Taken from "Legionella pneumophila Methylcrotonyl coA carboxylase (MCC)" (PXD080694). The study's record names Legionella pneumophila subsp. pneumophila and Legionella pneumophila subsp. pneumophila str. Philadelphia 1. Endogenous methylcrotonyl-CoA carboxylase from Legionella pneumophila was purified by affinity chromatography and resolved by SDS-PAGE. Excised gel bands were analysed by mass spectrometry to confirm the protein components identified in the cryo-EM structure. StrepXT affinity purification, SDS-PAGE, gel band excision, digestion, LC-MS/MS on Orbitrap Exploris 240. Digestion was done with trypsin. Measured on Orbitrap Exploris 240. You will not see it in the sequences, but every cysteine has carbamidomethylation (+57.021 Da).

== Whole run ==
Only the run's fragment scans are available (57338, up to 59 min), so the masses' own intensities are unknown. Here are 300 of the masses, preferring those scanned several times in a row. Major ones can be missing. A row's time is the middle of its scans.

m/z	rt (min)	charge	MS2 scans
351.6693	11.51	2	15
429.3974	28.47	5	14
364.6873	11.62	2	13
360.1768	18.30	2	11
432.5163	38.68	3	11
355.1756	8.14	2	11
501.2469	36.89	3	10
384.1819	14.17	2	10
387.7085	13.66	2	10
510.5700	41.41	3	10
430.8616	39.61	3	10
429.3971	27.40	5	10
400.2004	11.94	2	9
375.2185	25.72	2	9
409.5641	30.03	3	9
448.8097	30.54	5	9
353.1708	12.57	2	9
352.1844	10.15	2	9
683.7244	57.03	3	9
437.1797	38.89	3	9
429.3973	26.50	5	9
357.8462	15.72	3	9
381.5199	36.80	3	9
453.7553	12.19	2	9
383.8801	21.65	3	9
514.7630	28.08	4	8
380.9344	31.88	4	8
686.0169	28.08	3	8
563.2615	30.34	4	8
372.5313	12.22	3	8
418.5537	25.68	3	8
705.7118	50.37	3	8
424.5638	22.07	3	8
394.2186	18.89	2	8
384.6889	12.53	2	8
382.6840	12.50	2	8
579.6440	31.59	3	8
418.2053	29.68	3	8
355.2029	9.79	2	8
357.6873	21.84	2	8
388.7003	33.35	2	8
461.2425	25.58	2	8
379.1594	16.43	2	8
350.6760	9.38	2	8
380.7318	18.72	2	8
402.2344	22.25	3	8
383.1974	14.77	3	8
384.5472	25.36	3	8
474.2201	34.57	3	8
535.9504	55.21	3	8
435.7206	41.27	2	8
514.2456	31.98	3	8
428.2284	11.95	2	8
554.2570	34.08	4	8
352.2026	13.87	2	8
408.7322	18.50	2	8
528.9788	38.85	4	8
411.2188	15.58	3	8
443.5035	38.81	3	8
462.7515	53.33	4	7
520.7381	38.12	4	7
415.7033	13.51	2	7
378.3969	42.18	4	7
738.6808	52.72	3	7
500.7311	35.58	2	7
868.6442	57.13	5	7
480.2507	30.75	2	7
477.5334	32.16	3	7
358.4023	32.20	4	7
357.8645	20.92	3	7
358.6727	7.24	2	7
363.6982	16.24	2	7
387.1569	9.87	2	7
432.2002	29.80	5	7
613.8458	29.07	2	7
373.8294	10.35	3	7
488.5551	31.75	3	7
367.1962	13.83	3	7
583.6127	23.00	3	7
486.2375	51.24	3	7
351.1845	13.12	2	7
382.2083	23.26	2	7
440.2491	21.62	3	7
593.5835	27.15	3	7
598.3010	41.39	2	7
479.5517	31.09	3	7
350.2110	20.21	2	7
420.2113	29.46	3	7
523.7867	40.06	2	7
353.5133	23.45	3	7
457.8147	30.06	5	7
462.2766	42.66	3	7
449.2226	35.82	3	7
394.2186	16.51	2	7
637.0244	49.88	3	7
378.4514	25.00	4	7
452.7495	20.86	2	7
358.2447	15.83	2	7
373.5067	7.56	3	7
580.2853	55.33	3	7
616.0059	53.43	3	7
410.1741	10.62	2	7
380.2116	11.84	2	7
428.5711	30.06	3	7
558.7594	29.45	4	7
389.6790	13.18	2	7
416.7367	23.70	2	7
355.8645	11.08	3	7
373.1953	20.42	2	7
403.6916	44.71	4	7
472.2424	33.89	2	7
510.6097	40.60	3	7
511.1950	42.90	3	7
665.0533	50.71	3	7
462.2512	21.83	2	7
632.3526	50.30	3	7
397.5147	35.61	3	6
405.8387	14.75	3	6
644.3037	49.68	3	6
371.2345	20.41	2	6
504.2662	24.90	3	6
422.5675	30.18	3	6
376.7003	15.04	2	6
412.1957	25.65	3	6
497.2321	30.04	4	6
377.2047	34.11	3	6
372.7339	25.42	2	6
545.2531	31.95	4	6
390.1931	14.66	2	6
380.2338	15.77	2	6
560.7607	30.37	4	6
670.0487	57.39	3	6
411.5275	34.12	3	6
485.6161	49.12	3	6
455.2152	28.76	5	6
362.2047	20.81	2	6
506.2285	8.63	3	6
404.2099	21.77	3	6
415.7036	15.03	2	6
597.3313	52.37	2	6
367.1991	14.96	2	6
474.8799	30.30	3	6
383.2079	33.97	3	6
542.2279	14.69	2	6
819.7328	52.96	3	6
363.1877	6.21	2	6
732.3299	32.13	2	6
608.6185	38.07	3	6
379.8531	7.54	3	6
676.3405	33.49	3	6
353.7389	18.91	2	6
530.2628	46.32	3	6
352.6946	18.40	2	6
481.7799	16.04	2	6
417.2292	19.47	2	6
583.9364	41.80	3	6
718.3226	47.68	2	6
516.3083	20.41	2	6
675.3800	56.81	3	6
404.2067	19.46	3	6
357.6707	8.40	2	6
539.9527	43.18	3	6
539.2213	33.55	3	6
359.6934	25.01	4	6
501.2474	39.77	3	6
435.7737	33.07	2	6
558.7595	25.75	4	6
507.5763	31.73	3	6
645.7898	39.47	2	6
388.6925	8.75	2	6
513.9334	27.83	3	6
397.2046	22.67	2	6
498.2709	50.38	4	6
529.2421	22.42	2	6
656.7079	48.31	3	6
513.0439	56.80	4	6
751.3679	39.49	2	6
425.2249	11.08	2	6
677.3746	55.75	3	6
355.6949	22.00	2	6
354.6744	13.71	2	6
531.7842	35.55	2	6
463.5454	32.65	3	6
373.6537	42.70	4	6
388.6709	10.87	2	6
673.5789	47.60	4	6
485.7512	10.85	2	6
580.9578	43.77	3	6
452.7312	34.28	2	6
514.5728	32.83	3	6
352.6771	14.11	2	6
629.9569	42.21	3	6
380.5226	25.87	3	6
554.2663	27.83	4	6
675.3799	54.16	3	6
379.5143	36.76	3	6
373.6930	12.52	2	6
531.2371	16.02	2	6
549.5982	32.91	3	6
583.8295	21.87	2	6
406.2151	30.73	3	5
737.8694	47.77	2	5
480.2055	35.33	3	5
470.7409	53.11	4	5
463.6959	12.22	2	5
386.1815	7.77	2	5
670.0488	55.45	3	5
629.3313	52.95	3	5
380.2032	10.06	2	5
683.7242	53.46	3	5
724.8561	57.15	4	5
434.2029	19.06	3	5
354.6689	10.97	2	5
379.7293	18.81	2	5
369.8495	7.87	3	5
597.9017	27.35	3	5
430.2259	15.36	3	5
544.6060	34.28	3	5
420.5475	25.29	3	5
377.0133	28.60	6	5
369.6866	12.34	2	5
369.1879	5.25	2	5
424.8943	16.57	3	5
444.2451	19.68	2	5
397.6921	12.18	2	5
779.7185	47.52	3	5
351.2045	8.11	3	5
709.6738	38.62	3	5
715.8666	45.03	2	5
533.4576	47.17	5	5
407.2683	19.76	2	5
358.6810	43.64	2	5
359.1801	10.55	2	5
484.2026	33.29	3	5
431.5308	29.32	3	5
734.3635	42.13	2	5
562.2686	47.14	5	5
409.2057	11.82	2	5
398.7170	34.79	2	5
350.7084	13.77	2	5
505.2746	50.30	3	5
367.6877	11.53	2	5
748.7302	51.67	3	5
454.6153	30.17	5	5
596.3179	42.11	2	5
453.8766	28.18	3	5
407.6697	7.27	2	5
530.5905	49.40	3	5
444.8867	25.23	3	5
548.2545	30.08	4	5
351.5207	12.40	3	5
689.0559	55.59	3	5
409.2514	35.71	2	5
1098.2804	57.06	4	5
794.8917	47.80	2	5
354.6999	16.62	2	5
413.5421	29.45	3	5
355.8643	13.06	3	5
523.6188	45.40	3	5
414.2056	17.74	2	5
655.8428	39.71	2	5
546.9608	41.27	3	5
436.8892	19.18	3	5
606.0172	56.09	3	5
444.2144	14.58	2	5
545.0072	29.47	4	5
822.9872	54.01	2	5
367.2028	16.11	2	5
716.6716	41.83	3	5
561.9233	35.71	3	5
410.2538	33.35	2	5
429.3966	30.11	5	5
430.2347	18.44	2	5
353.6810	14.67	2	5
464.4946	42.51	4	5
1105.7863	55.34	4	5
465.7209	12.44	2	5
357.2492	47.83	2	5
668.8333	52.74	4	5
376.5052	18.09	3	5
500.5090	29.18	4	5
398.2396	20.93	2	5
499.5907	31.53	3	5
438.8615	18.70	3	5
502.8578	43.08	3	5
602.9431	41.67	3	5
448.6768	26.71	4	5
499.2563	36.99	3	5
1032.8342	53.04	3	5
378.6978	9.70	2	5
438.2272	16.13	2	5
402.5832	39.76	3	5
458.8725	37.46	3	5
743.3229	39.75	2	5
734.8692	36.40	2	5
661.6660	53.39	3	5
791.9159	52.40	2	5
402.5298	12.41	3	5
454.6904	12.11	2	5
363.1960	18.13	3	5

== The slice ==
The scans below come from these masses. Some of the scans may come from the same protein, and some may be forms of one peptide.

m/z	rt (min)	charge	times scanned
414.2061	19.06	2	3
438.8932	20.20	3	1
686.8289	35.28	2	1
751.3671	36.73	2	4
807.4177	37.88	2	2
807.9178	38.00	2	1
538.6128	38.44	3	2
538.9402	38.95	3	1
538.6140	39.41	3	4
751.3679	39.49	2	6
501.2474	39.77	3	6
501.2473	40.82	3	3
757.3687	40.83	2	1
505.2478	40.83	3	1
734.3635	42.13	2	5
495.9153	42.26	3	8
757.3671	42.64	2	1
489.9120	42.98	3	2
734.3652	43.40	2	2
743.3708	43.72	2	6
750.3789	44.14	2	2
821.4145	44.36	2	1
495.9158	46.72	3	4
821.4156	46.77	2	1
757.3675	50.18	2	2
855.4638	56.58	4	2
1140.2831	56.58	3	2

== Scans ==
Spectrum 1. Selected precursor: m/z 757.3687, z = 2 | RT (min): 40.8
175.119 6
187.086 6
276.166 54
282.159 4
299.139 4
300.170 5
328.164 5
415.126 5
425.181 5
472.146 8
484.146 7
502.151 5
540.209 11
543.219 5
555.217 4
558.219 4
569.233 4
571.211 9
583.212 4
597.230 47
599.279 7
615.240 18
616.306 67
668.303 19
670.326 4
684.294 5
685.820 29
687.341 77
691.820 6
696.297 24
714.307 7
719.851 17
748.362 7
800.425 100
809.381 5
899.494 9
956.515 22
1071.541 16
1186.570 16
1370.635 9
Labelled peaks: 800.43 -> y7+, 687.34 -> y6+, 616.31 -> y5+, 276.17 -> y2+, 597.23 -> b5-H2O+, 696.30 -> b6-H2O+, 956.52 -> y9+, 615.24 -> b5+, 1186.57 -> y11+, 1071.54 -> y10+, 540.21 -> b4-H2O+, 899.49 -> y8+, 599.28 -> y5-NH3+, 748.36 -> precursor-H2O++, 714.31 -> b6+, 175.12 -> y1+, 328.16 -> b2+, 425.18 -> b3-H2O+, 809.38 -> b7-H2O+, 300.17 -> a2+, 558.22 -> b4+
Sequence: [Formyl]-LWDDGVIAPQDTR 70%; else other 30%
Source protein: Propionyl CoA carboxylase beta subunit (lpg1827, Q5ZUH1), if the peptide is right

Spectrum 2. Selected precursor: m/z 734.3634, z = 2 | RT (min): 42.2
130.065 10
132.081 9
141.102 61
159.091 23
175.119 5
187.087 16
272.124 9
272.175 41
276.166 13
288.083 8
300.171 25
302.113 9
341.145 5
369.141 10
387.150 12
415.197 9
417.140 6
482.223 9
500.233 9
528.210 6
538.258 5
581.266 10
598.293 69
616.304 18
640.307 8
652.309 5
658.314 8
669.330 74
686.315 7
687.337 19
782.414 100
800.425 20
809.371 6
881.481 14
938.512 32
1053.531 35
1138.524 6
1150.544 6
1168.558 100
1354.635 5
Labelled peaks: none made
Sequence: none found

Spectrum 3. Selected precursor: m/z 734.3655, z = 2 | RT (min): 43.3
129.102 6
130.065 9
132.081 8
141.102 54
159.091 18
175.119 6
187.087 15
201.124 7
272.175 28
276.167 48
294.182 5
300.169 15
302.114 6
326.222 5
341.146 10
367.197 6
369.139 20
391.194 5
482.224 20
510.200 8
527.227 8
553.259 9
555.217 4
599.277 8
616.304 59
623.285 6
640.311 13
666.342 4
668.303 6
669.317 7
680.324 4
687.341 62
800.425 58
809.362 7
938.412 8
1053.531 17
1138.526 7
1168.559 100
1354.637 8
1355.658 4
Labelled peaks: 1168.56 -> y11+, 687.34 -> y6+, 616.30 -> y5+, 800.43 -> y7+, 276.17 -> y2+, 272.18 -> a2+, 369.14 -> internal DD[Dehydrated]GV, 159.09 -> Imm-W, 1053.53 -> y10+, 300.17 -> b2+, 640.31 -> a6+, 341.15 -> internal PQD, 599.28 -> y5-NH3+, 1354.64 -> y12+, 175.12 -> y1+, 668.30 -> b6+, 302.11 -> internal WD, 367.20 -> internal D[Dehydrated]GVI, 391.19 -> y3+
Sequence: LWDD[Dehydrated]GVIAPQDTR 85%; else other 15%
Source protein: Propionyl CoA carboxylase beta subunit (lpg1827, Q5ZUH1)

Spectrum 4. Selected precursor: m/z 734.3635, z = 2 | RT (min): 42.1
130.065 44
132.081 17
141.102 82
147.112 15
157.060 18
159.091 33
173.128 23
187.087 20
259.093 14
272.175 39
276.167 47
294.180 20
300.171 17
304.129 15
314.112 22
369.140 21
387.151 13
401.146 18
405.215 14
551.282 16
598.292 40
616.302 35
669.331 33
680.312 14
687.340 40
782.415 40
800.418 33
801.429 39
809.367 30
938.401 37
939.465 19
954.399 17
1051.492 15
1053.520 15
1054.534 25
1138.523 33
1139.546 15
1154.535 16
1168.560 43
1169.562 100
Labelled peaks: none made
Sequence: no peptide assigned

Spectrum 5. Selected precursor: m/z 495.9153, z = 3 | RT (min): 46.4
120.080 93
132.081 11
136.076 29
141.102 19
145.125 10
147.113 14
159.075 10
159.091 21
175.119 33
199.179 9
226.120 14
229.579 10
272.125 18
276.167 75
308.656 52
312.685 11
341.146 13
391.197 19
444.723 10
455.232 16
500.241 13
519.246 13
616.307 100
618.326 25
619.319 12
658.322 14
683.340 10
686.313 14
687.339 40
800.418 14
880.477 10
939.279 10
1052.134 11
Compared with scan 3, this peptide measures about 18.01 Da heavier. Recurring here: scan 3's y1+, y2+, y3+, y5+, y6+ and y7+. Moved by the same mass: that scan's b6+ to 686.31.
Labelled peaks: 616.31 -> y5+, 276.17 -> y2+, 308.66 -> y5++, 687.34 -> y6+, 175.12 -> y1+, 159.09 -> Imm-W, 391.20 -> y3+, 272.13 -> internal DGV, 686.31 -> b6+, 800.42 -> y7+, 658.32 -> a6+, 226.12 -> internal PQ, 519.25 -> y4+, 341.15 -> internal PQD
Sequence: LWDDGVIAPQDTR 99%
Source protein: Propionyl CoA carboxylase beta subunit (lpg1827, Q5ZUH1)

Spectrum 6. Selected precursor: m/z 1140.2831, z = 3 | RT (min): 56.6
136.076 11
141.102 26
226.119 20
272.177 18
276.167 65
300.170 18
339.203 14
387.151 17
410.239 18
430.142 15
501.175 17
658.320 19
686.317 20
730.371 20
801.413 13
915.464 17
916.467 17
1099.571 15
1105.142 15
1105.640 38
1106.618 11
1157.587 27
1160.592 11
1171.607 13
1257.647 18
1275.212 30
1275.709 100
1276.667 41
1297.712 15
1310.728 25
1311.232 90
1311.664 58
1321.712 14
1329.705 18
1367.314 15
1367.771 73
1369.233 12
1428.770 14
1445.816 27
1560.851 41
Compared with scan 5, this peptide measures about 1933.10 Da heavier. Shared peaks include scan 5's b6+ and y2+. Moved by the same mass, divided by the ion's charge: scan 5's y5++ to 1275.21 (y24++ here).
Labelled peaks: 276.17 -> y2+, 1105.64 -> y21++ isotope, 1275.21 -> y24++, 1310.73 -> y25++, 686.32 -> b6+, 730.37 -> y6+, 658.32 -> a6+, 1257.65 -> y12+, 300.17 -> b2+, 410.24 -> internal IAPQ, 272.18 -> a2+, 916.47 -> y8+ isotope, 387.15 -> internal DDGV, 915.46 -> y8+, 1099.57 -> y10+, 1105.14 -> y21++, 801.41 -> y7+
Sequence: LWDDGVIAPQDTRKILGLGLSAALNAPIEDTR 90%
Source protein: Propionyl CoA carboxylase beta subunit (lpg1827, Q5ZUH1)

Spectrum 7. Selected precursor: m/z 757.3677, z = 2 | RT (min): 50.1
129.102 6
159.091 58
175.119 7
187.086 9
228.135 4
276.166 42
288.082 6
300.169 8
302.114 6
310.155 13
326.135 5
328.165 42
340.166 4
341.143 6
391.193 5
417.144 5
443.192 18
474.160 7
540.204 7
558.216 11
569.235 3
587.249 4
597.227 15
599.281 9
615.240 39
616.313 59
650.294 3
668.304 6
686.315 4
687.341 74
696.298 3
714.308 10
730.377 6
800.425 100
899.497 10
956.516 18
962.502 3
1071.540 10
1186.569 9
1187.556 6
Against scan 5, this peptide measures about 28.00 Da heavier. Recurring here: that scan's y1+, y2+, y3+, y6+ and y7+. Moved by the same mass: that scan's b6+ to 714.31.
Labelled peaks: 800.43 -> y7+, 687.34 -> y6+, 159.09 -> Imm-W, 276.17 -> y2+, 328.17 -> b2+, 615.24 -> b5+, 443.19 -> b3+, 956.52 -> y9+, 597.23 -> b5-H2O+, 310.16 -> b2-H2O+, 558.22 -> b4+, 1071.54 -> y10+, 899.50 -> y8+, 714.31 -> b6+, 599.28 -> y5-NH3+, 1186.57 -> y11+, 300.17 -> a2+, 540.20 -> b4-H2O+, 175.12 -> y1+, 474.16 -> internal WDDG, 288.08 -> internal DDG, 341.14 -> internal PQD, 302.11 -> internal WD, 391.19 -> y3+, 686.32 -> a6+, 587.25 -> a5+, 696.30 -> b6-H2O+
Sequence: [Formyl]-LWDDGVIAPQDTR 90%
Source protein: Propionyl CoA carboxylase beta subunit (lpg1827, Q5ZUH1)

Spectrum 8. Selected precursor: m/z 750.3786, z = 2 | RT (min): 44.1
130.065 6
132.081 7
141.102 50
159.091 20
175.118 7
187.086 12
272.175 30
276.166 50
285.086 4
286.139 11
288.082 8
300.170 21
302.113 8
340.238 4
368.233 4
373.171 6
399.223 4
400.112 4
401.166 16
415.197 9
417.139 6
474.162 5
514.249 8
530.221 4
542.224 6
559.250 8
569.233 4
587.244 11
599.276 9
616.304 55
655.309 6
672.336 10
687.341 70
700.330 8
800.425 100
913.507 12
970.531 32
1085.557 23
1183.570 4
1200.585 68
Labelled peaks: none made
Sequence: unknown

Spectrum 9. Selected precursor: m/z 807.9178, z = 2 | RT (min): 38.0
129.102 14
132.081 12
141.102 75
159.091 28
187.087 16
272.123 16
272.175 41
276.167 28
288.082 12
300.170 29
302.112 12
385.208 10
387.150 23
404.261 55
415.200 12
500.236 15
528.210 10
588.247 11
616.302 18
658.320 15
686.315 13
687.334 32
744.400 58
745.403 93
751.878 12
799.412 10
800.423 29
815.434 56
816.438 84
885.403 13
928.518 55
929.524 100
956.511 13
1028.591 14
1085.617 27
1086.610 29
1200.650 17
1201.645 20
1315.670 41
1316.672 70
Labelled peaks: 929.52 -> y8+ isotope, 745.40 -> y6+ isotope, 816.44 -> y7+ isotope, 744.40 -> y6+, 815.43 -> y7+, 404.26 -> y3+, 928.52 -> y8+, 272.18 -> a2+, 300.17 -> b2+, 159.09 -> Imm-W, 387.15 -> internal DDGV, 272.12 -> internal DGV, 658.32 -> a6+, 129.10 -> y1-H2O+, 686.32 -> b6+, 288.08 -> internal DDG, 415.20 -> b3+, 385.21 -> internal DGVI
Sequence: LWDDGVIAPQDTRK as its M+1 isotope 90%
Source protein: Propionyl CoA carboxylase beta subunit (lpg1827, Q5ZUH1)

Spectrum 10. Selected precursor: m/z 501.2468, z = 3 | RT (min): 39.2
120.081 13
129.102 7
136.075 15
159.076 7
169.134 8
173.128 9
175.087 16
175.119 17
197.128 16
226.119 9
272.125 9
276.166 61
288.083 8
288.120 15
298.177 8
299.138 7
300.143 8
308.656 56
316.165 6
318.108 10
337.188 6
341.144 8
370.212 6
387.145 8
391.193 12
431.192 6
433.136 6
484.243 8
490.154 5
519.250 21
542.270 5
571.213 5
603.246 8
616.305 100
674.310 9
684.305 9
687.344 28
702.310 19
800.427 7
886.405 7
Against scan 5, this peptide measures about 15.99 Da heavier. Shared peaks include that scan's y1+, y2+, y3+, y4+, y5+, y5++, y6+ and y7+. Shifted by that mass: scan 5's b6+ to 702.31.
Labelled peaks: 616.31 -> y5+, 276.17 -> y2+, 308.66 -> y5++, 687.34 -> y6+, 519.25 -> y4+, 702.31 -> b6+, 175.12 -> y1+, 391.19 -> y3+, 318.11 -> internal W[Oxidation]D, 684.31 -> b6-H2O+, 674.31 -> a6+, 226.12 -> internal PQ, 272.13 -> internal DGV, 603.25 -> b5+, 341.14 -> internal PQD, 300.14 -> y5-NH3++, 288.08 -> internal DDG, 800.43 -> y7+, 316.17 -> b2+, 431.19 -> b3+, 433.14 -> internal W[Oxidation]DD, 490.15 -> internal W[Oxidation]DDG
Sequence: LW[Oxidation]DDGVIAPQDTR 75%; else other 25%
Source protein: Propionyl CoA carboxylase beta subunit (lpg1827, Q5ZUH1), if the peptide is right

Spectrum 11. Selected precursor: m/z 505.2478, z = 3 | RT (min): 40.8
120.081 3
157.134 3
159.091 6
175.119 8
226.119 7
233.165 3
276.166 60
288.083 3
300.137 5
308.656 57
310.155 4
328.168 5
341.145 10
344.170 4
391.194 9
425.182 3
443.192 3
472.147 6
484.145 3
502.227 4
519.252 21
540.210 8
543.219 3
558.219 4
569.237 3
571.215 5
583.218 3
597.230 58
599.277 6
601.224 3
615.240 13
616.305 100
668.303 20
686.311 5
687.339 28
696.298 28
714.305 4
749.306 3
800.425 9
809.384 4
Same neutral mass as scan 7, at another charge, but 9 min earlier. Shared peaks include scan 7's b4+, b5+, b6+, y1+, y2+, y3+, y6+ and y7+.
Labelled peaks: 616.31 -> y5+, 276.17 -> y2+, 597.23 -> b5-H2O+, 308.66 -> y5++, 687.34 -> y6+, 696.30 -> b6-H2O+, 519.25 -> y4+, 615.24 -> b5+, 341.15 -> internal PQD, 391.19 -> y3+, 800.43 -> y7+, 540.21 -> b4-H2O+, 175.12 -> y1+, 226.12 -> internal PQ, 159.09 -> Imm-W, 599.28 -> y5-NH3+, 686.31 -> a6+, 328.17 -> b2+, 344.17 -> y6++, 714.31 -> b6+, 809.38 -> b7-H2O+, 502.23 -> y4-NH3+, 558.22 -> b4+, 310.16 -> b2-H2O+, 425.18 -> b3-H2O+, 288.08 -> internal DDG, 443.19 -> b3+
Sequence: [Formyl]-LWDDGVIAPQDTR 80%; else other 20%
Source protein: Propionyl CoA carboxylase beta subunit (lpg1827, Q5ZUH1), if the peptide is right

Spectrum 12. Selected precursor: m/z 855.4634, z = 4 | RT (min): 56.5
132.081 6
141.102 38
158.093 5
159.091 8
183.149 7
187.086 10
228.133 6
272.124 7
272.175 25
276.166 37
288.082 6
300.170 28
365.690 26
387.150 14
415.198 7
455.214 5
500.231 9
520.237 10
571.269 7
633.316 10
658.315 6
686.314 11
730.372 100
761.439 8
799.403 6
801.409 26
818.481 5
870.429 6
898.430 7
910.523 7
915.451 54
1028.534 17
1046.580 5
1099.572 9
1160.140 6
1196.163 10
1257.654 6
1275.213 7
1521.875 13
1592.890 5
The same neutral mass as scan 6, in a different charge state and at about the same time. Shared peaks include scan 6's b6+, y2+, y6+, y7+, y8+, y10+, y12+ and y24++.
Labelled peaks: 730.37 -> y6+, 915.45 -> y8+, 276.17 -> y2+, 300.17 -> b2+, 365.69 -> y6++, 801.41 -> y7+, 272.18 -> a2+, 1028.53 -> y9+, 387.15 -> internal DDGV, 686.31 -> b6+, 520.24 -> y4+, 633.32 -> y5+, 1196.16 -> b23++, 1099.57 -> y10+, 159.09 -> Imm-W, 898.43 -> y8-NH3+, 272.12 -> internal DGV, 1275.21 -> y24++, 415.20 -> b3+, 288.08 -> internal DDG, 658.32 -> a6+, 228.13 -> internal LN, 870.43 -> b8+, 1257.65 -> y12+, 799.40 -> b7+, 158.09 -> y1-NH3+, 455.21 -> internal PIED
Sequence: LWDDGVIAPQDTRKILGLGLSAALNAPIEDTR 90%
Source protein: Propionyl CoA carboxylase beta subunit (lpg1827, Q5ZUH1)

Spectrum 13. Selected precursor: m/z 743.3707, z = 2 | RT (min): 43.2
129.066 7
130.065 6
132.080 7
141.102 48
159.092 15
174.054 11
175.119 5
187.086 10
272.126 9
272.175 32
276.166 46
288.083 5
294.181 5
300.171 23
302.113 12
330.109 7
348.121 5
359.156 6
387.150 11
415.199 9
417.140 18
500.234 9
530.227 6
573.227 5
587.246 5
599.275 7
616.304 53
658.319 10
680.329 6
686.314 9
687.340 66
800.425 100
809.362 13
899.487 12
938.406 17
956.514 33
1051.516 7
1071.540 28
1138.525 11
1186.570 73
Same neutral mass as scan 5, in a different charge state, but 3 min earlier. Recurring here: scan 5's b6+, y1+, y2+, y5+, y6+ and y7+.
Labelled peaks: 800.43 -> y7+, 1186.57 -> y11+, 687.34 -> y6+, 616.30 -> y5+, 276.17 -> y2+, 956.51 -> y9+, 272.18 -> a2+, 1071.54 -> y10+, 300.17 -> b2+, 417.14 -> internal WDD, 159.09 -> Imm-W, 899.49 -> y8+, 302.11 -> internal WD, 387.15 -> internal DDGV, 658.32 -> a6+, 415.20 -> b3+, 686.31 -> b6+, 272.13 -> internal DGV, 599.28 -> y5-NH3+, 530.23 -> b4+, 288.08 -> internal DDG, 587.25 -> b5+, 175.12 -> y1+
Sequence: LWDDGVIAPQDTR 99%
Source protein: Propionyl CoA carboxylase beta subunit (lpg1827, Q5ZUH1)

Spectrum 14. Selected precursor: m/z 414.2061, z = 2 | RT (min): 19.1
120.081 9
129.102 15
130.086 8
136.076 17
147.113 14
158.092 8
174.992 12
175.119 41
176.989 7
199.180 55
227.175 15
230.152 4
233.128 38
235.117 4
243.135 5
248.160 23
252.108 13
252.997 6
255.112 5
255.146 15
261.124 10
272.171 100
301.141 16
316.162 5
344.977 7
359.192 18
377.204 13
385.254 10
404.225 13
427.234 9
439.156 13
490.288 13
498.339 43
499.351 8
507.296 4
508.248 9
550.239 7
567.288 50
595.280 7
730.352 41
Labelled peaks: 567.29 -> y5+, 730.35 -> y6+, 175.12 -> y1+, 233.13 -> a2+, 136.08 -> Imm-Y, 404.23 -> y4+, 261.12 -> b2+, 158.09 -> y1-NH3+, 316.16 -> y3-NH3+
Sequence: PYYASAR 95%
Source protein: Propionyl CoA carboxylase beta subunit (lpg1827, Q5ZUH1)

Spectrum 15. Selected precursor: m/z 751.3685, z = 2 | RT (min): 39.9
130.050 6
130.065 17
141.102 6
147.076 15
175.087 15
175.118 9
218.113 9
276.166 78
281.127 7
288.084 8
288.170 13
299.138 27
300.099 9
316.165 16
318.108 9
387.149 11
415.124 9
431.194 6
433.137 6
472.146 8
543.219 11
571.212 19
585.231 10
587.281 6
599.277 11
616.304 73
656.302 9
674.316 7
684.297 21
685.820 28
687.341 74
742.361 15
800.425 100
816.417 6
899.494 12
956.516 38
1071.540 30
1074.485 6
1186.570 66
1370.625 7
Relative to scan 13, this peptide measures about 16.00 Da heavier. The peaks in common include that scan's y2+, y5+, y6+, y7+, y8+, y9+, y10+ and y11+. Shifted by that mass: that scan's b2+ to 316.17, b3+ to 431.19.
Labelled peaks: 800.43 -> y7+, 276.17 -> y2+, 687.34 -> y6+, 616.30 -> y5+, 1186.57 -> y11+, 956.52 -> y9+, 1071.54 -> y10+, 685.82 -> y12-H2O++, 684.30 -> b6-H2O+, 316.17 -> b2+, 742.36 -> precursor-H2O++, 288.17 -> a2+, 899.49 -> y8+, 599.28 -> y5-NH3+, 387.15 -> internal DDGV, 585.23 -> b5-H2O+, 318.11 -> internal W[Oxidation]D, 175.12 -> y1+, 288.08 -> internal DDG, 1370.63 -> y12-H2O+, 431.19 -> b3+, 433.14 -> internal W[Oxidation]DD
Sequence: LW[Oxidation]DDGVIAPQDTR 75%; else other 25%
Source protein: Propionyl CoA carboxylase beta subunit (lpg1827, Q5ZUH1), if the peptide is right

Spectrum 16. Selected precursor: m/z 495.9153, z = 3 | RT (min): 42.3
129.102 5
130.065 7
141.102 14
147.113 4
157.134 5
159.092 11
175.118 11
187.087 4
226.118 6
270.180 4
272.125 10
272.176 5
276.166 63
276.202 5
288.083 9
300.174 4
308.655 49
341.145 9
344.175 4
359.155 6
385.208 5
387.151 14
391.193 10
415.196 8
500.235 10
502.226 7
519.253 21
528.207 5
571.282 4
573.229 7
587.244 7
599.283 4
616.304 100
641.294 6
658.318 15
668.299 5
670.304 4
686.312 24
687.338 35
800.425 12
Same precursor as scan 5, but 4 min earlier. Recurring here: that scan's y1+, y2+, y3+, y4+, y5+, y5++, y6+ and y7+.
Labelled peaks: 616.30 -> y5+, 276.17 -> y2+, 308.66 -> y5++, 687.34 -> y6+, 686.31 -> b6+, 519.25 -> y4+, 658.32 -> a6+, 387.15 -> internal DDGV, 800.43 -> y7+, 159.09 -> Imm-W, 175.12 -> y1+, 272.13 -> internal DGV, 391.19 -> y3+, 341.15 -> internal PQD, 288.08 -> internal DDG, 415.20 -> b3+, 502.23 -> y4-NH3+, 587.24 -> b5+, 226.12 -> internal PQ, 385.21 -> internal DGVI, 272.18 -> a2+, 668.30 -> b6-H2O+, 344.18 -> y6++, 599.28 -> y5-NH3+, 270.18 -> internal GVI
Sequence: LWDDGVIAPQDTR 99%
Source protein: Propionyl CoA carboxylase beta subunit (lpg1827, Q5ZUH1)

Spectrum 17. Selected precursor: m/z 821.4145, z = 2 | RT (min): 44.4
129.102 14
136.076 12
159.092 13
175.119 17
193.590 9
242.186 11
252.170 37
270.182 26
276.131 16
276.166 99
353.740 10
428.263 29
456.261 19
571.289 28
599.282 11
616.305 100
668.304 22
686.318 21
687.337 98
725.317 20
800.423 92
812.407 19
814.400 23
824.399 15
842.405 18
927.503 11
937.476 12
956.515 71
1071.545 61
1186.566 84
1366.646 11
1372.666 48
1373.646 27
Relative to scan 13, the neutral mass is about 156.09 Da heavier. Shared peaks include scan 13's y1+, y2+, y5+, y6+, y7+, y9+, y10+ and y11+. Shifted by that mass: scan 13's b3+ to 571.29 (b4+ here), b4+ to 686.32 (b5+ here), b6+ to 842.41 (b7+ here).
Labelled peaks: 616.31 -> y5+, 276.17 -> y2+, 687.34 -> y6+, 800.42 -> y7+, 1186.57 -> y11+, 956.52 -> y9+, 1071.55 -> y10+, 1372.67 -> y12+, 571.29 -> b4+, 270.18 -> internal GVI, 668.30 -> b5-H2O+, 686.32 -> b5+, 812.41 -> precursor-H2O++, 842.41 -> b7+, 175.12 -> y1+, 824.40 -> b7-H2O+, 159.09 -> Imm-W, 937.48 -> b8-H2O+, 599.28 -> y5-NH3+
Sequence: RLWDDGVIAPQDTR 90%
Source protein: Propionyl CoA carboxylase beta subunit (lpg1827, Q5ZUH1)

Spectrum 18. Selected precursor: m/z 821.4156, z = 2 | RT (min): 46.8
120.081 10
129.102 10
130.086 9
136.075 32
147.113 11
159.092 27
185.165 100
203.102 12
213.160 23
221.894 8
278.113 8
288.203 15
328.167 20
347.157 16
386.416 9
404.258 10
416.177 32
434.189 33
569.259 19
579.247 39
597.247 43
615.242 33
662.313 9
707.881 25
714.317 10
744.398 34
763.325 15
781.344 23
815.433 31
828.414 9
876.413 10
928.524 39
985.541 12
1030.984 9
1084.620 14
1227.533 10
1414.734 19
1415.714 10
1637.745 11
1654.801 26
Relative to scan 7, the neutral mass is about 128.10 Da heavier. The peaks in common include scan 7's b2+, b5+ and b6+. Moved by the same mass: scan 7's y2+ to 404.26 (y3+ here), y6+ to 815.43 (y7+ here), y7+ to 928.52 (y8+ here), y9+ to 1084.62 (y10+ here).
Labelled peaks: 928.52 -> y8+, 744.40 -> y6+, 615.24 -> b5+, 815.43 -> y7+, 159.09 -> Imm-W, 328.17 -> b2+, 1084.62 -> y10+, 147.11 -> y1+, 714.32 -> b6+, 129.10 -> y1-H2O+, 404.26 -> y3+, 130.09 -> y1-NH3+
Sequence: [Formyl]-LWDDGVIAPQDTRK 90%
Source protein: Propionyl CoA carboxylase beta subunit (lpg1827, Q5ZUH1)

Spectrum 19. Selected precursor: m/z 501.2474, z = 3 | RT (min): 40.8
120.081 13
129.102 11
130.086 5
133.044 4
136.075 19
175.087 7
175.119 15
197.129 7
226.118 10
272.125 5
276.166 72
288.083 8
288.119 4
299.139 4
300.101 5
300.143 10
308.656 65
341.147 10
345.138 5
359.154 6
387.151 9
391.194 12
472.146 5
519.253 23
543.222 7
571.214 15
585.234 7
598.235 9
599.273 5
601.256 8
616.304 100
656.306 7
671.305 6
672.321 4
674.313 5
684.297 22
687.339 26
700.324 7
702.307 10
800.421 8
Relative to scan 13, the neutral mass is about 15.99 Da heavier. Shared peaks include that scan's y1+, y2+, y5+, y6+ and y7+. Moved by the same mass: scan 13's b6+ to 702.31.
Labelled peaks: 616.30 -> y5+, 276.17 -> y2+, 308.66 -> y5++, 687.34 -> y6+, 519.25 -> y4+, 684.30 -> b6-H2O+, 175.12 -> y1+, 391.19 -> y3+, 702.31 -> b6+, 226.12 -> internal PQ, 300.14 -> y5-NH3++, 341.15 -> internal PQD, 387.15 -> internal DDGV, 288.08 -> internal DDG, 800.42 -> y7+, 585.23 -> b5-H2O+, 674.31 -> a6+, 272.13 -> internal DGV, 599.27 -> y5-NH3+, 345.14 -> internal QDT
Sequence: LW[Oxidation]DDGVIAPQDTR 70%; else other 30%
Source protein: Propionyl CoA carboxylase beta subunit (lpg1827, Q5ZUH1), if the peptide is right

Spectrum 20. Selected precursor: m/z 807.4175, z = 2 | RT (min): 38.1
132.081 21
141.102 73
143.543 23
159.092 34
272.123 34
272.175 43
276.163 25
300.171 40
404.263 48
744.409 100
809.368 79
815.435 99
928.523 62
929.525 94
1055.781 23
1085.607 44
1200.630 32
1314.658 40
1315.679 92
Compared with scan 18, the neutral mass is about 28.00 Da lighter. Recurring here: scan 18's y3+, y6+, y7+ and y8+. Moved by the same mass: that scan's b2+ to 300.17.
Labelled peaks: 744.41 -> y6+, 815.44 -> y7+, 928.52 -> y8+, 404.26 -> y3+, 272.18 -> a2+, 1314.66 -> y12+, 300.17 -> b2+, 159.09 -> Imm-W, 272.12 -> internal DGV
Sequence: LWDDGVIAPQDTRK 90%
Source protein: Propionyl CoA carboxylase beta subunit (lpg1827, Q5ZUH1)

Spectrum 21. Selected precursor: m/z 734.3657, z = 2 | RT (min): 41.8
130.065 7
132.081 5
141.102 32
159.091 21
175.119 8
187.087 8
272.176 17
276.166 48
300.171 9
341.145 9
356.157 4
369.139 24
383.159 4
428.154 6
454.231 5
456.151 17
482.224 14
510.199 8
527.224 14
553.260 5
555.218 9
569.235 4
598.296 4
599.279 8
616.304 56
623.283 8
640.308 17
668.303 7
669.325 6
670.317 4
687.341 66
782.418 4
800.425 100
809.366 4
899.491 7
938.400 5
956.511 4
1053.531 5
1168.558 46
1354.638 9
Same precursor as scan 3, but 2 min earlier. Recurring here: scan 3's y1+, y2+, y5+, y6+, y7+, y10+, y11+ and y12+.
Labelled peaks: 800.43 -> y7+, 687.34 -> y6+, 616.30 -> y5+, 276.17 -> y2+, 1168.56 -> y11+, 369.14 -> internal DD[Dehydrated]GV, 159.09 -> Imm-W, 456.15 -> internal WDD[Dehydrated]G, 272.18 -> a2+, 640.31 -> a6+, 341.15 -> internal PQD, 1354.64 -> y12+, 300.17 -> b2+, 599.28 -> y5-NH3+, 175.12 -> y1+, 668.30 -> b6+, 899.49 -> y8+, 669.33 -> y6-H2O+, 1053.53 -> y10+, 782.42 -> y7-H2O+, 670.32 -> y6-NH3+, 569.24 -> b5+, 956.51 -> y9+, 598.30 -> y5-H2O+
Sequence: LWDD[Dehydrated]GVIAPQDTR 80%; else LWD[Dehydrated]DGVIAPQDTR 10%
Too few site-determining ions to place the modification firmly.
Source protein: Propionyl CoA carboxylase beta subunit (lpg1827, Q5ZUH1)

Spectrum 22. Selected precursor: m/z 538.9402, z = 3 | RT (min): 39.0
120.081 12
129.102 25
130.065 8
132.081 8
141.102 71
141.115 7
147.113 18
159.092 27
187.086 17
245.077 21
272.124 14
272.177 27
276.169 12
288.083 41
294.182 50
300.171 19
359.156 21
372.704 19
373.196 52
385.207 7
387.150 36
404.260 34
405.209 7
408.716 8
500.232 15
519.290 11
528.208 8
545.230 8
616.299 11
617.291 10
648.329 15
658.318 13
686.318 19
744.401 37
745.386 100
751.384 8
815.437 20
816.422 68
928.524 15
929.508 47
Against scan 20, the neutral mass is about 0.98 Da heavier. Recurring here: that scan's b2+ and y3+. Shifted by that mass: scan 20's y6+ to 745.39, y7+ to 816.42, y8+ to 929.51.
Labelled peaks: 745.39 -> y6+, 816.42 -> y7+, 373.20 -> y6++, 929.51 -> y8+, 288.08 -> internal DDG, 387.15 -> internal DDGV, 404.26 -> y3+, 272.18 -> a2+, 159.09 -> Imm-W, 129.10 -> y1-H2O+, 245.08 -> internal Q[Deamidated]D, 686.32 -> b6+, 300.17 -> b2+, 147.11 -> y1+, 648.33 -> y5+, 272.12 -> internal DGV, 658.32 -> a6+, 519.29 -> y4+, 408.72 -> y7++, 385.21 -> internal DGVI
Sequence: LWDDGVIAPQ[Deamidated]DTRK 98%
Source protein: Propionyl CoA carboxylase beta subunit (lpg1827, Q5ZUH1)

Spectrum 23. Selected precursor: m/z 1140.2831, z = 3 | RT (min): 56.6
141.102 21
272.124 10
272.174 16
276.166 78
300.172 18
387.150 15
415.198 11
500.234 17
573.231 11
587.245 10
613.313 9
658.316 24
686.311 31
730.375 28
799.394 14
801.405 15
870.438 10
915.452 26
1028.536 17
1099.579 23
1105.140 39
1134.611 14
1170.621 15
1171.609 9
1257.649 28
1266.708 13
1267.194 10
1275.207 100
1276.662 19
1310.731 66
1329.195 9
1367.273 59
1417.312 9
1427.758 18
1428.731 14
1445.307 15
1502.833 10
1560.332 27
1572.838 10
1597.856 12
Same precursor as scan 6 and at about the same time. The peaks in common include scan 6's y6+, y7+, y8+, y10+, y12+, y21++, y24++ and y25++.
Labelled peaks: 1275.21 -> y24++, 276.17 -> y2+, 1310.73 -> y25++, 1367.27 -> y26++, 1105.14 -> y21++, 686.31 -> b6+, 730.38 -> y6+, 1257.65 -> y12+, 1560.33 -> y30++, 915.45 -> y8+, 658.32 -> a6+, 1099.58 -> y10+, 1427.76 -> y14+, 300.17 -> b2+, 1028.54 -> y9+, 272.17 -> a2+, 387.15 -> internal DDGV, 801.41 -> y7+, 1445.31 -> y28++, 1170.62 -> y11+, 1134.61 -> precursor-NH3+++, 799.39 -> b7+, 1266.71 -> y24-NH3++, 1597.86 -> y16+, 415.20 -> b3+, 587.25 -> b5+, 870.44 -> b8+, 1502.83 -> y29++, 272.12 -> internal DGV
Sequence: LWDDGVIAPQDTRKILGLGLSAALNAPIEDTR 99%
Source protein: Propionyl CoA carboxylase beta subunit (lpg1827, Q5ZUH1)

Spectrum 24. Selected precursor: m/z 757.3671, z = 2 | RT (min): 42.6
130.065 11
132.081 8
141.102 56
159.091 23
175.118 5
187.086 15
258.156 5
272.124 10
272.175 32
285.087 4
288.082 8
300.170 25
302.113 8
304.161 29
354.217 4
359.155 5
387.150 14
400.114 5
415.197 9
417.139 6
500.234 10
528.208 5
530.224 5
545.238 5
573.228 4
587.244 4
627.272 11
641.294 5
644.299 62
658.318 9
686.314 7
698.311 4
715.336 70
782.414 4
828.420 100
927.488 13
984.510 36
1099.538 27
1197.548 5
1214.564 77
Against scan 13, this peptide measures about 27.99 Da heavier. Shared peaks include scan 13's b2+, b3+, b4+, b5+, b6+ and y1+. Moved by the same mass: scan 13's y2+ to 304.16, y5+ to 644.30, y6+ to 715.34, y7+ to 828.42, y8+ to 927.49.
Labelled peaks: 828.42 -> y7+, 1214.56 -> y11+, 715.34 -> y6+, 644.30 -> y5+, 984.51 -> y9+, 272.18 -> a2+, 304.16 -> y2+, 1099.54 -> y10+, 300.17 -> b2+, 159.09 -> Imm-W, 387.15 -> internal DDGV, 927.49 -> y8+, 627.27 -> y5-NH3+, 272.12 -> internal DGV, 415.20 -> b3+, 658.32 -> a6+, 302.11 -> internal WD, 288.08 -> internal DDG, 686.31 -> b6+, 417.14 -> internal WDD, 530.22 -> b4+, 175.12 -> y1+, 698.31 -> y6-NH3+, 587.24 -> b5+
Sequence: LWDDGVIAPQDT[Formyl]R 90%
Source protein: Propionyl CoA carboxylase beta subunit (lpg1827, Q5ZUH1)

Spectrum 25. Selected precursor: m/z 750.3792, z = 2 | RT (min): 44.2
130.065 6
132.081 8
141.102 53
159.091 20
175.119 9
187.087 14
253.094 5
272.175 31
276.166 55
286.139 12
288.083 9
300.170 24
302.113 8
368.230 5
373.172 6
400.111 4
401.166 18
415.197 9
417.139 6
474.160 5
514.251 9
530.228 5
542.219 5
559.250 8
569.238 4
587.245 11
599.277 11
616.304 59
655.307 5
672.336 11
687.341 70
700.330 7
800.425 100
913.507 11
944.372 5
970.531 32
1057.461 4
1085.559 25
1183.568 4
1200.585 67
Labelled peaks: none made
Sequence: not identified

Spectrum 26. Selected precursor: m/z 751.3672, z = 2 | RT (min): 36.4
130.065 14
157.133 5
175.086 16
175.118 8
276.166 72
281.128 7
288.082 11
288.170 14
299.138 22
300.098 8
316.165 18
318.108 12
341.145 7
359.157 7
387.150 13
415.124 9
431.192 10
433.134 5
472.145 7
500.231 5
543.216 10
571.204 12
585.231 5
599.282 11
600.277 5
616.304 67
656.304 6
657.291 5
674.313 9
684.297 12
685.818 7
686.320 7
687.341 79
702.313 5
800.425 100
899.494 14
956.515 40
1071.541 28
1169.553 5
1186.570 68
Compared with scan 13, the neutral mass is about 15.99 Da heavier. Shared peaks include scan 13's y2+, y5+, y6+, y7+, y8+, y9+, y10+ and y11+. Moved by the same mass: scan 13's b2+ to 316.17, b3+ to 431.19, b6+ to 702.31.
Labelled peaks: 800.43 -> y7+, 687.34 -> y6+, 276.17 -> y2+, 1186.57 -> y11+, 616.30 -> y5+, 956.52 -> y9+, 1071.54 -> y10+, 316.17 -> b2+, 288.17 -> a2+, 899.49 -> y8+, 387.15 -> internal DDGV, 318.11 -> internal W[Oxidation]D, 684.30 -> b6-H2O+, 599.28 -> y5-NH3+, 288.08 -> internal DDG, 431.19 -> b3+, 674.31 -> a6+, 175.12 -> y1+, 341.15 -> internal PQD, 686.32 -> y12-H2O++ isotope, 685.82 -> y12-H2O++, 702.31 -> b6+, 433.13 -> internal W[Oxidation]DD, 585.23 -> b5-H2O+
Sequence: LW[Oxidation]DDGVIAPQDTR 75%; else other 25%
Source protein: Propionyl CoA carboxylase beta subunit (lpg1827, Q5ZUH1), if the peptide is right

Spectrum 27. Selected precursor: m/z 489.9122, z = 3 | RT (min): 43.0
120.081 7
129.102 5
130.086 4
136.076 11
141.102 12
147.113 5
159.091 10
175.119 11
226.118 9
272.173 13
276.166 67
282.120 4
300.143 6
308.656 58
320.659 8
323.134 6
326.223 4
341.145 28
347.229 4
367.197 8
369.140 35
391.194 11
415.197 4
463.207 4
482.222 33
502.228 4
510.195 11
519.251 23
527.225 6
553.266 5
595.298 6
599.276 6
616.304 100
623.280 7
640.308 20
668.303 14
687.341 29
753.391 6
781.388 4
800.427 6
Same neutral mass as scan 3, in a different charge state and at about the same time. Shared peaks include scan 3's b6+, y1+, y2+, y3+, y5+, y6+ and y7+.
Labelled peaks: 616.30 -> y5+, 276.17 -> y2+, 308.66 -> y5++, 369.14 -> internal DD[Dehydrated]GV, 687.34 -> y6+, 341.15 -> internal PQD, 519.25 -> y4+, 640.31 -> a6+, 668.30 -> b6+, 272.17 -> a2+, 175.12 -> y1+, 391.19 -> y3+, 159.09 -> Imm-W, 226.12 -> internal PQ, 367.20 -> internal D[Dehydrated]GVI, 800.43 -> y7+, 300.14 -> y5-NH3++, 599.28 -> y5-NH3+, 753.39 -> a7+, 415.20 -> b3+, 502.23 -> y4-NH3+, 781.39 -> b7+
Sequence: LWDD[Dehydrated]GVIAPQDTR 75%; else LWD[Dehydrated]DGVIAPQDTR 15%; else other 10%
Too few site-determining ions to place the modification firmly.
Source protein: Propionyl CoA carboxylase beta subunit (lpg1827, Q5ZUH1)

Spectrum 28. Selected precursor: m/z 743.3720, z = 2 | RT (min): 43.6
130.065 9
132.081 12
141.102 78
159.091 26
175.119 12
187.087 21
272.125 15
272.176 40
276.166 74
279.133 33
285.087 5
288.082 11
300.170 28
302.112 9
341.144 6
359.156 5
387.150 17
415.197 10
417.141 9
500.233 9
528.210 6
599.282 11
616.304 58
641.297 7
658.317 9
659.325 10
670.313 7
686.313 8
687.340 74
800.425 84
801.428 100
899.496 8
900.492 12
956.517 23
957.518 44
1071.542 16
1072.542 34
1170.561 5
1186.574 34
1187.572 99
The same precursor as scan 13 and at about the same time. Shared peaks include scan 13's y2+, y5+, y6+, y7+, y8+, y9+, y10+ and y11+.
Labelled peaks: 800.43 -> y7+, 687.34 -> y6+, 276.17 -> y2+, 616.30 -> y5+, 272.18 -> a2+, 1186.57 -> y11+, 300.17 -> b2+, 159.09 -> Imm-W, 956.52 -> y9+, 387.15 -> internal DDGV, 1071.54 -> y10+, 272.13 -> internal DGV, 175.12 -> y1+, 599.28 -> y5-NH3+, 288.08 -> internal DDG, 415.20 -> b3+, 302.11 -> internal WD, 658.32 -> a6+, 417.14 -> internal WDD, 686.31 -> b6+, 899.50 -> y8+, 670.31 -> y6-NH3+, 341.14 -> internal PQD
Sequence: LWDDGVIAPQDTR 99%
Source protein: Propionyl CoA carboxylase beta subunit (lpg1827, Q5ZUH1)

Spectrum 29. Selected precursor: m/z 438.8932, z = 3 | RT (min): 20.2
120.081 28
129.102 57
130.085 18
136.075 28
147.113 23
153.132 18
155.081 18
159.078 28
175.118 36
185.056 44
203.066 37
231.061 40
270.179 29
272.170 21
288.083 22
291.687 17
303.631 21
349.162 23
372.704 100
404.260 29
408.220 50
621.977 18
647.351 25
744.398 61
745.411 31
Relative to scan 18, the neutral mass is about 327.16 Da lighter. Recurring here: that scan's y1+, y3+ and y6+. Shifted by that mass: that scan's b5+ to 288.08 (b3+ here).
Labelled peaks: 372.70 -> y6++, 744.40 -> y6+, 129.10 -> y1-H2O+, 408.22 -> y7++, 231.06 -> b2+, 203.07 -> a2+, 270.18 -> internal GVI, 404.26 -> y3+, 647.35 -> y5+, 147.11 -> y1+, 288.08 -> b3+, 130.09 -> y1-NH3+
Sequence: DDGVIAPQDTRK 99%
Source protein: Propionyl CoA carboxylase beta subunit (lpg1827, Q5ZUH1)

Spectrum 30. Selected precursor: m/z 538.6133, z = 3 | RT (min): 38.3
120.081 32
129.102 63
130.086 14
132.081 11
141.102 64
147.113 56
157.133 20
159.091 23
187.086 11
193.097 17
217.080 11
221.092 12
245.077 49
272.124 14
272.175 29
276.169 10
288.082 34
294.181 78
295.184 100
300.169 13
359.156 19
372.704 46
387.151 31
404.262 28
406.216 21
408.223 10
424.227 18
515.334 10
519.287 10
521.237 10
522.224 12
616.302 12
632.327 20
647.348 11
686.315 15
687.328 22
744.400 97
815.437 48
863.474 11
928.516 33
The same neutral mass as scan 20, in a different charge state and at about the same time. The peaks in common include scan 20's b2+, y3+, y6+, y7+ and y8+.
Labelled peaks: 744.40 -> y6+, 129.10 -> y1-H2O+, 147.11 -> y1+, 815.44 -> y7+, 372.70 -> y6++, 288.08 -> internal DDG, 928.52 -> y8+, 387.15 -> internal DDGV, 272.18 -> a2+, 404.26 -> y3+, 159.09 -> Imm-W, 686.32 -> b6+, 272.12 -> internal DGV, 130.09 -> y1-NH3+, 300.17 -> b2+, 647.35 -> y5+, 519.29 -> y4+, 408.22 -> y7++
Sequence: LWDDGVIAPQDTRK 99%
Source protein: Propionyl CoA carboxylase beta subunit (lpg1827, Q5ZUH1)

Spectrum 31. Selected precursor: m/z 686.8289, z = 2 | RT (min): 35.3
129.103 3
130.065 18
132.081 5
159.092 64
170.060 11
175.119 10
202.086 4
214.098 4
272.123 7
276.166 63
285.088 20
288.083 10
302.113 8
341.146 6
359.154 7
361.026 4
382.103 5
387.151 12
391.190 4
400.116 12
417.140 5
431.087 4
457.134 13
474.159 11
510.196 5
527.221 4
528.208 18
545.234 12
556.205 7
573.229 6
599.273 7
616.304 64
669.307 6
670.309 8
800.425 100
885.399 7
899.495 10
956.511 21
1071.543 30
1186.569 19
Relative to scan 5, this peptide measures about 113.08 Da lighter. Shared peaks include scan 5's y1+, y2+, y3+, y5+ and y7+. Moved by the same mass: that scan's b6+ to 573.23 (b5+ here).
Labelled peaks: 800.43 -> y7+, 159.09 -> Imm-W, 616.30 -> y5+, 276.17 -> y2+, 1071.54 -> y10+, 956.51 -> y9+, 1186.57 -> y11+, 545.23 -> a5+, 387.15 -> internal DDGV, 474.16 -> b4+, 175.12 -> y1+, 899.50 -> y8+, 288.08 -> internal DDG, 302.11 -> b2+, 670.31 -> y6-NH3+, 599.27 -> y5-NH3+, 272.12 -> internal DGV, 573.23 -> b5+, 341.15 -> internal PQD, 417.14 -> b3+, 391.19 -> y3+
Sequence: WDDGVIAPQDTR 99%
Source protein: Propionyl CoA carboxylase beta subunit (lpg1827, Q5ZUH1)

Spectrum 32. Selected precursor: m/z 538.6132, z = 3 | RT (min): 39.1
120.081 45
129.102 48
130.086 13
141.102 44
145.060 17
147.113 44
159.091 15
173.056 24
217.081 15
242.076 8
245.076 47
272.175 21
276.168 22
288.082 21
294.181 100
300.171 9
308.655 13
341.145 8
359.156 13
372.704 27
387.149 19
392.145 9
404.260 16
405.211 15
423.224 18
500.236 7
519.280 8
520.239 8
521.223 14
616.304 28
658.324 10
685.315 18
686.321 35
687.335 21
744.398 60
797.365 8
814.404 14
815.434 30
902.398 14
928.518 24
Same precursor as scan 30. The peaks in common include scan 30's b2+, b6+, y1+, y3+, y6+, y6++, y7+ and y8+.
Labelled peaks: 744.40 -> y6+, 129.10 -> y1-H2O+, 147.11 -> y1+, 686.32 -> b6+, 815.43 -> y7+, 372.70 -> y6++, 928.52 -> y8+, 288.08 -> internal DDG, 272.18 -> a2+, 387.15 -> internal DDGV, 404.26 -> y3+, 159.09 -> Imm-W, 130.09 -> y1-NH3+, 300.17 -> b2+, 341.15 -> internal PQD
Sequence: LWDDGVIAPQDTRK 99%
Source protein: Propionyl CoA carboxylase beta subunit (lpg1827, Q5ZUH1)

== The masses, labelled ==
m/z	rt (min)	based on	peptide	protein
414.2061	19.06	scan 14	PYYASAR	Propionyl CoA carboxylase beta subunit (Q5ZUH1)
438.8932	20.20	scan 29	DDGVIAPQDTRK	Propionyl CoA carboxylase beta subunit (Q5ZUH1)
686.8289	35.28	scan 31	WDDGVIAPQDTR	Propionyl CoA carboxylase beta subunit (Q5ZUH1)
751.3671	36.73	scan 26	LW[Oxidation]DDGVIAPQDTR (uncertain)	Propionyl CoA carboxylase beta subunit (Q5ZUH1), if the peptide is right
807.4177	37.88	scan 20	LWDDGVIAPQDTRK	Propionyl CoA carboxylase beta subunit (Q5ZUH1)
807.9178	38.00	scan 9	LWDDGVIAPQDTRK as its M+1 isotope	Propionyl CoA carboxylase beta subunit (Q5ZUH1)
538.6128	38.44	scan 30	LWDDGVIAPQDTRK	Propionyl CoA carboxylase beta subunit (Q5ZUH1)
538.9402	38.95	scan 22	LWDDGVIAPQ[Deamidated]DTRK	Propionyl CoA carboxylase beta subunit (Q5ZUH1)
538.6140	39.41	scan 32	LWDDGVIAPQDTRK	Propionyl CoA carboxylase beta subunit (Q5ZUH1)
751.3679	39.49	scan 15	LW[Oxidation]DDGVIAPQDTR (uncertain)	Propionyl CoA carboxylase beta subunit (Q5ZUH1), if the peptide is right
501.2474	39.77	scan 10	LW[Oxidation]DDGVIAPQDTR (uncertain)	Propionyl CoA carboxylase beta subunit (Q5ZUH1), if the peptide is right
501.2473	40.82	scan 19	LW[Oxidation]DDGVIAPQDTR (uncertain)	Propionyl CoA carboxylase beta subunit (Q5ZUH1), if the peptide is right
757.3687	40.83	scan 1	[Formyl]-LWDDGVIAPQDTR (uncertain)	Propionyl CoA carboxylase beta subunit (Q5ZUH1), if the peptide is right
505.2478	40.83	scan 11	[Formyl]-LWDDGVIAPQDTR (uncertain)	Propionyl CoA carboxylase beta subunit (Q5ZUH1), if the peptide is right
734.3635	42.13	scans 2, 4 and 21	LWDD[Dehydrated]GVIAPQDTR (site uncertain)	Propionyl CoA carboxylase beta subunit (Q5ZUH1)
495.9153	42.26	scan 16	LWDDGVIAPQDTR	Propionyl CoA carboxylase beta subunit (Q5ZUH1)
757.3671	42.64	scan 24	LWDDGVIAPQDT[Formyl]R	Propionyl CoA carboxylase beta subunit (Q5ZUH1)
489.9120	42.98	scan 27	LWDD[Dehydrated]GVIAPQDTR (site uncertain)	Propionyl CoA carboxylase beta subunit (Q5ZUH1)
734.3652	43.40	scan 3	LWDD[Dehydrated]GVIAPQDTR	Propionyl CoA carboxylase beta subunit (Q5ZUH1)
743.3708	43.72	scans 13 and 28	LWDDGVIAPQDTR	Propionyl CoA carboxylase beta subunit (Q5ZUH1)
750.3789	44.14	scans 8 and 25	unknown	-
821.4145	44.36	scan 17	RLWDDGVIAPQDTR	Propionyl CoA carboxylase beta subunit (Q5ZUH1)
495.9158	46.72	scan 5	LWDDGVIAPQDTR	Propionyl CoA carboxylase beta subunit (Q5ZUH1)
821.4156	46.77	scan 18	[Formyl]-LWDDGVIAPQDTRK	Propionyl CoA carboxylase beta subunit (Q5ZUH1)
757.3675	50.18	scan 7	[Formyl]-LWDDGVIAPQDTR	Propionyl CoA carboxylase beta subunit (Q5ZUH1)
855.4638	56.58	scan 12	LWDDGVIAPQDTRKILGLGLSAALNAPIEDTR	Propionyl CoA carboxylase beta subunit (Q5ZUH1)
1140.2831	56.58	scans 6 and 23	LWDDGVIAPQDTRKILGLGLSAALNAPIEDTR	Propionyl CoA carboxylase beta subunit (Q5ZUH1)

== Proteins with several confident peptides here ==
- Scans 3, 5, 6, 7, 9, 12, 13, 14, 16, 17, 18, 20, 21, 22, 23, 24, 27, 28, 29, 30, 31 and 32: 7 peptides of Propionyl CoA carboxylase beta subunit (lpg1827, Q5ZUH1). These scans cover residues 491-529 of its 535 residues. Scans 1, 10, 11, 15, 19 and 26 may belong here too.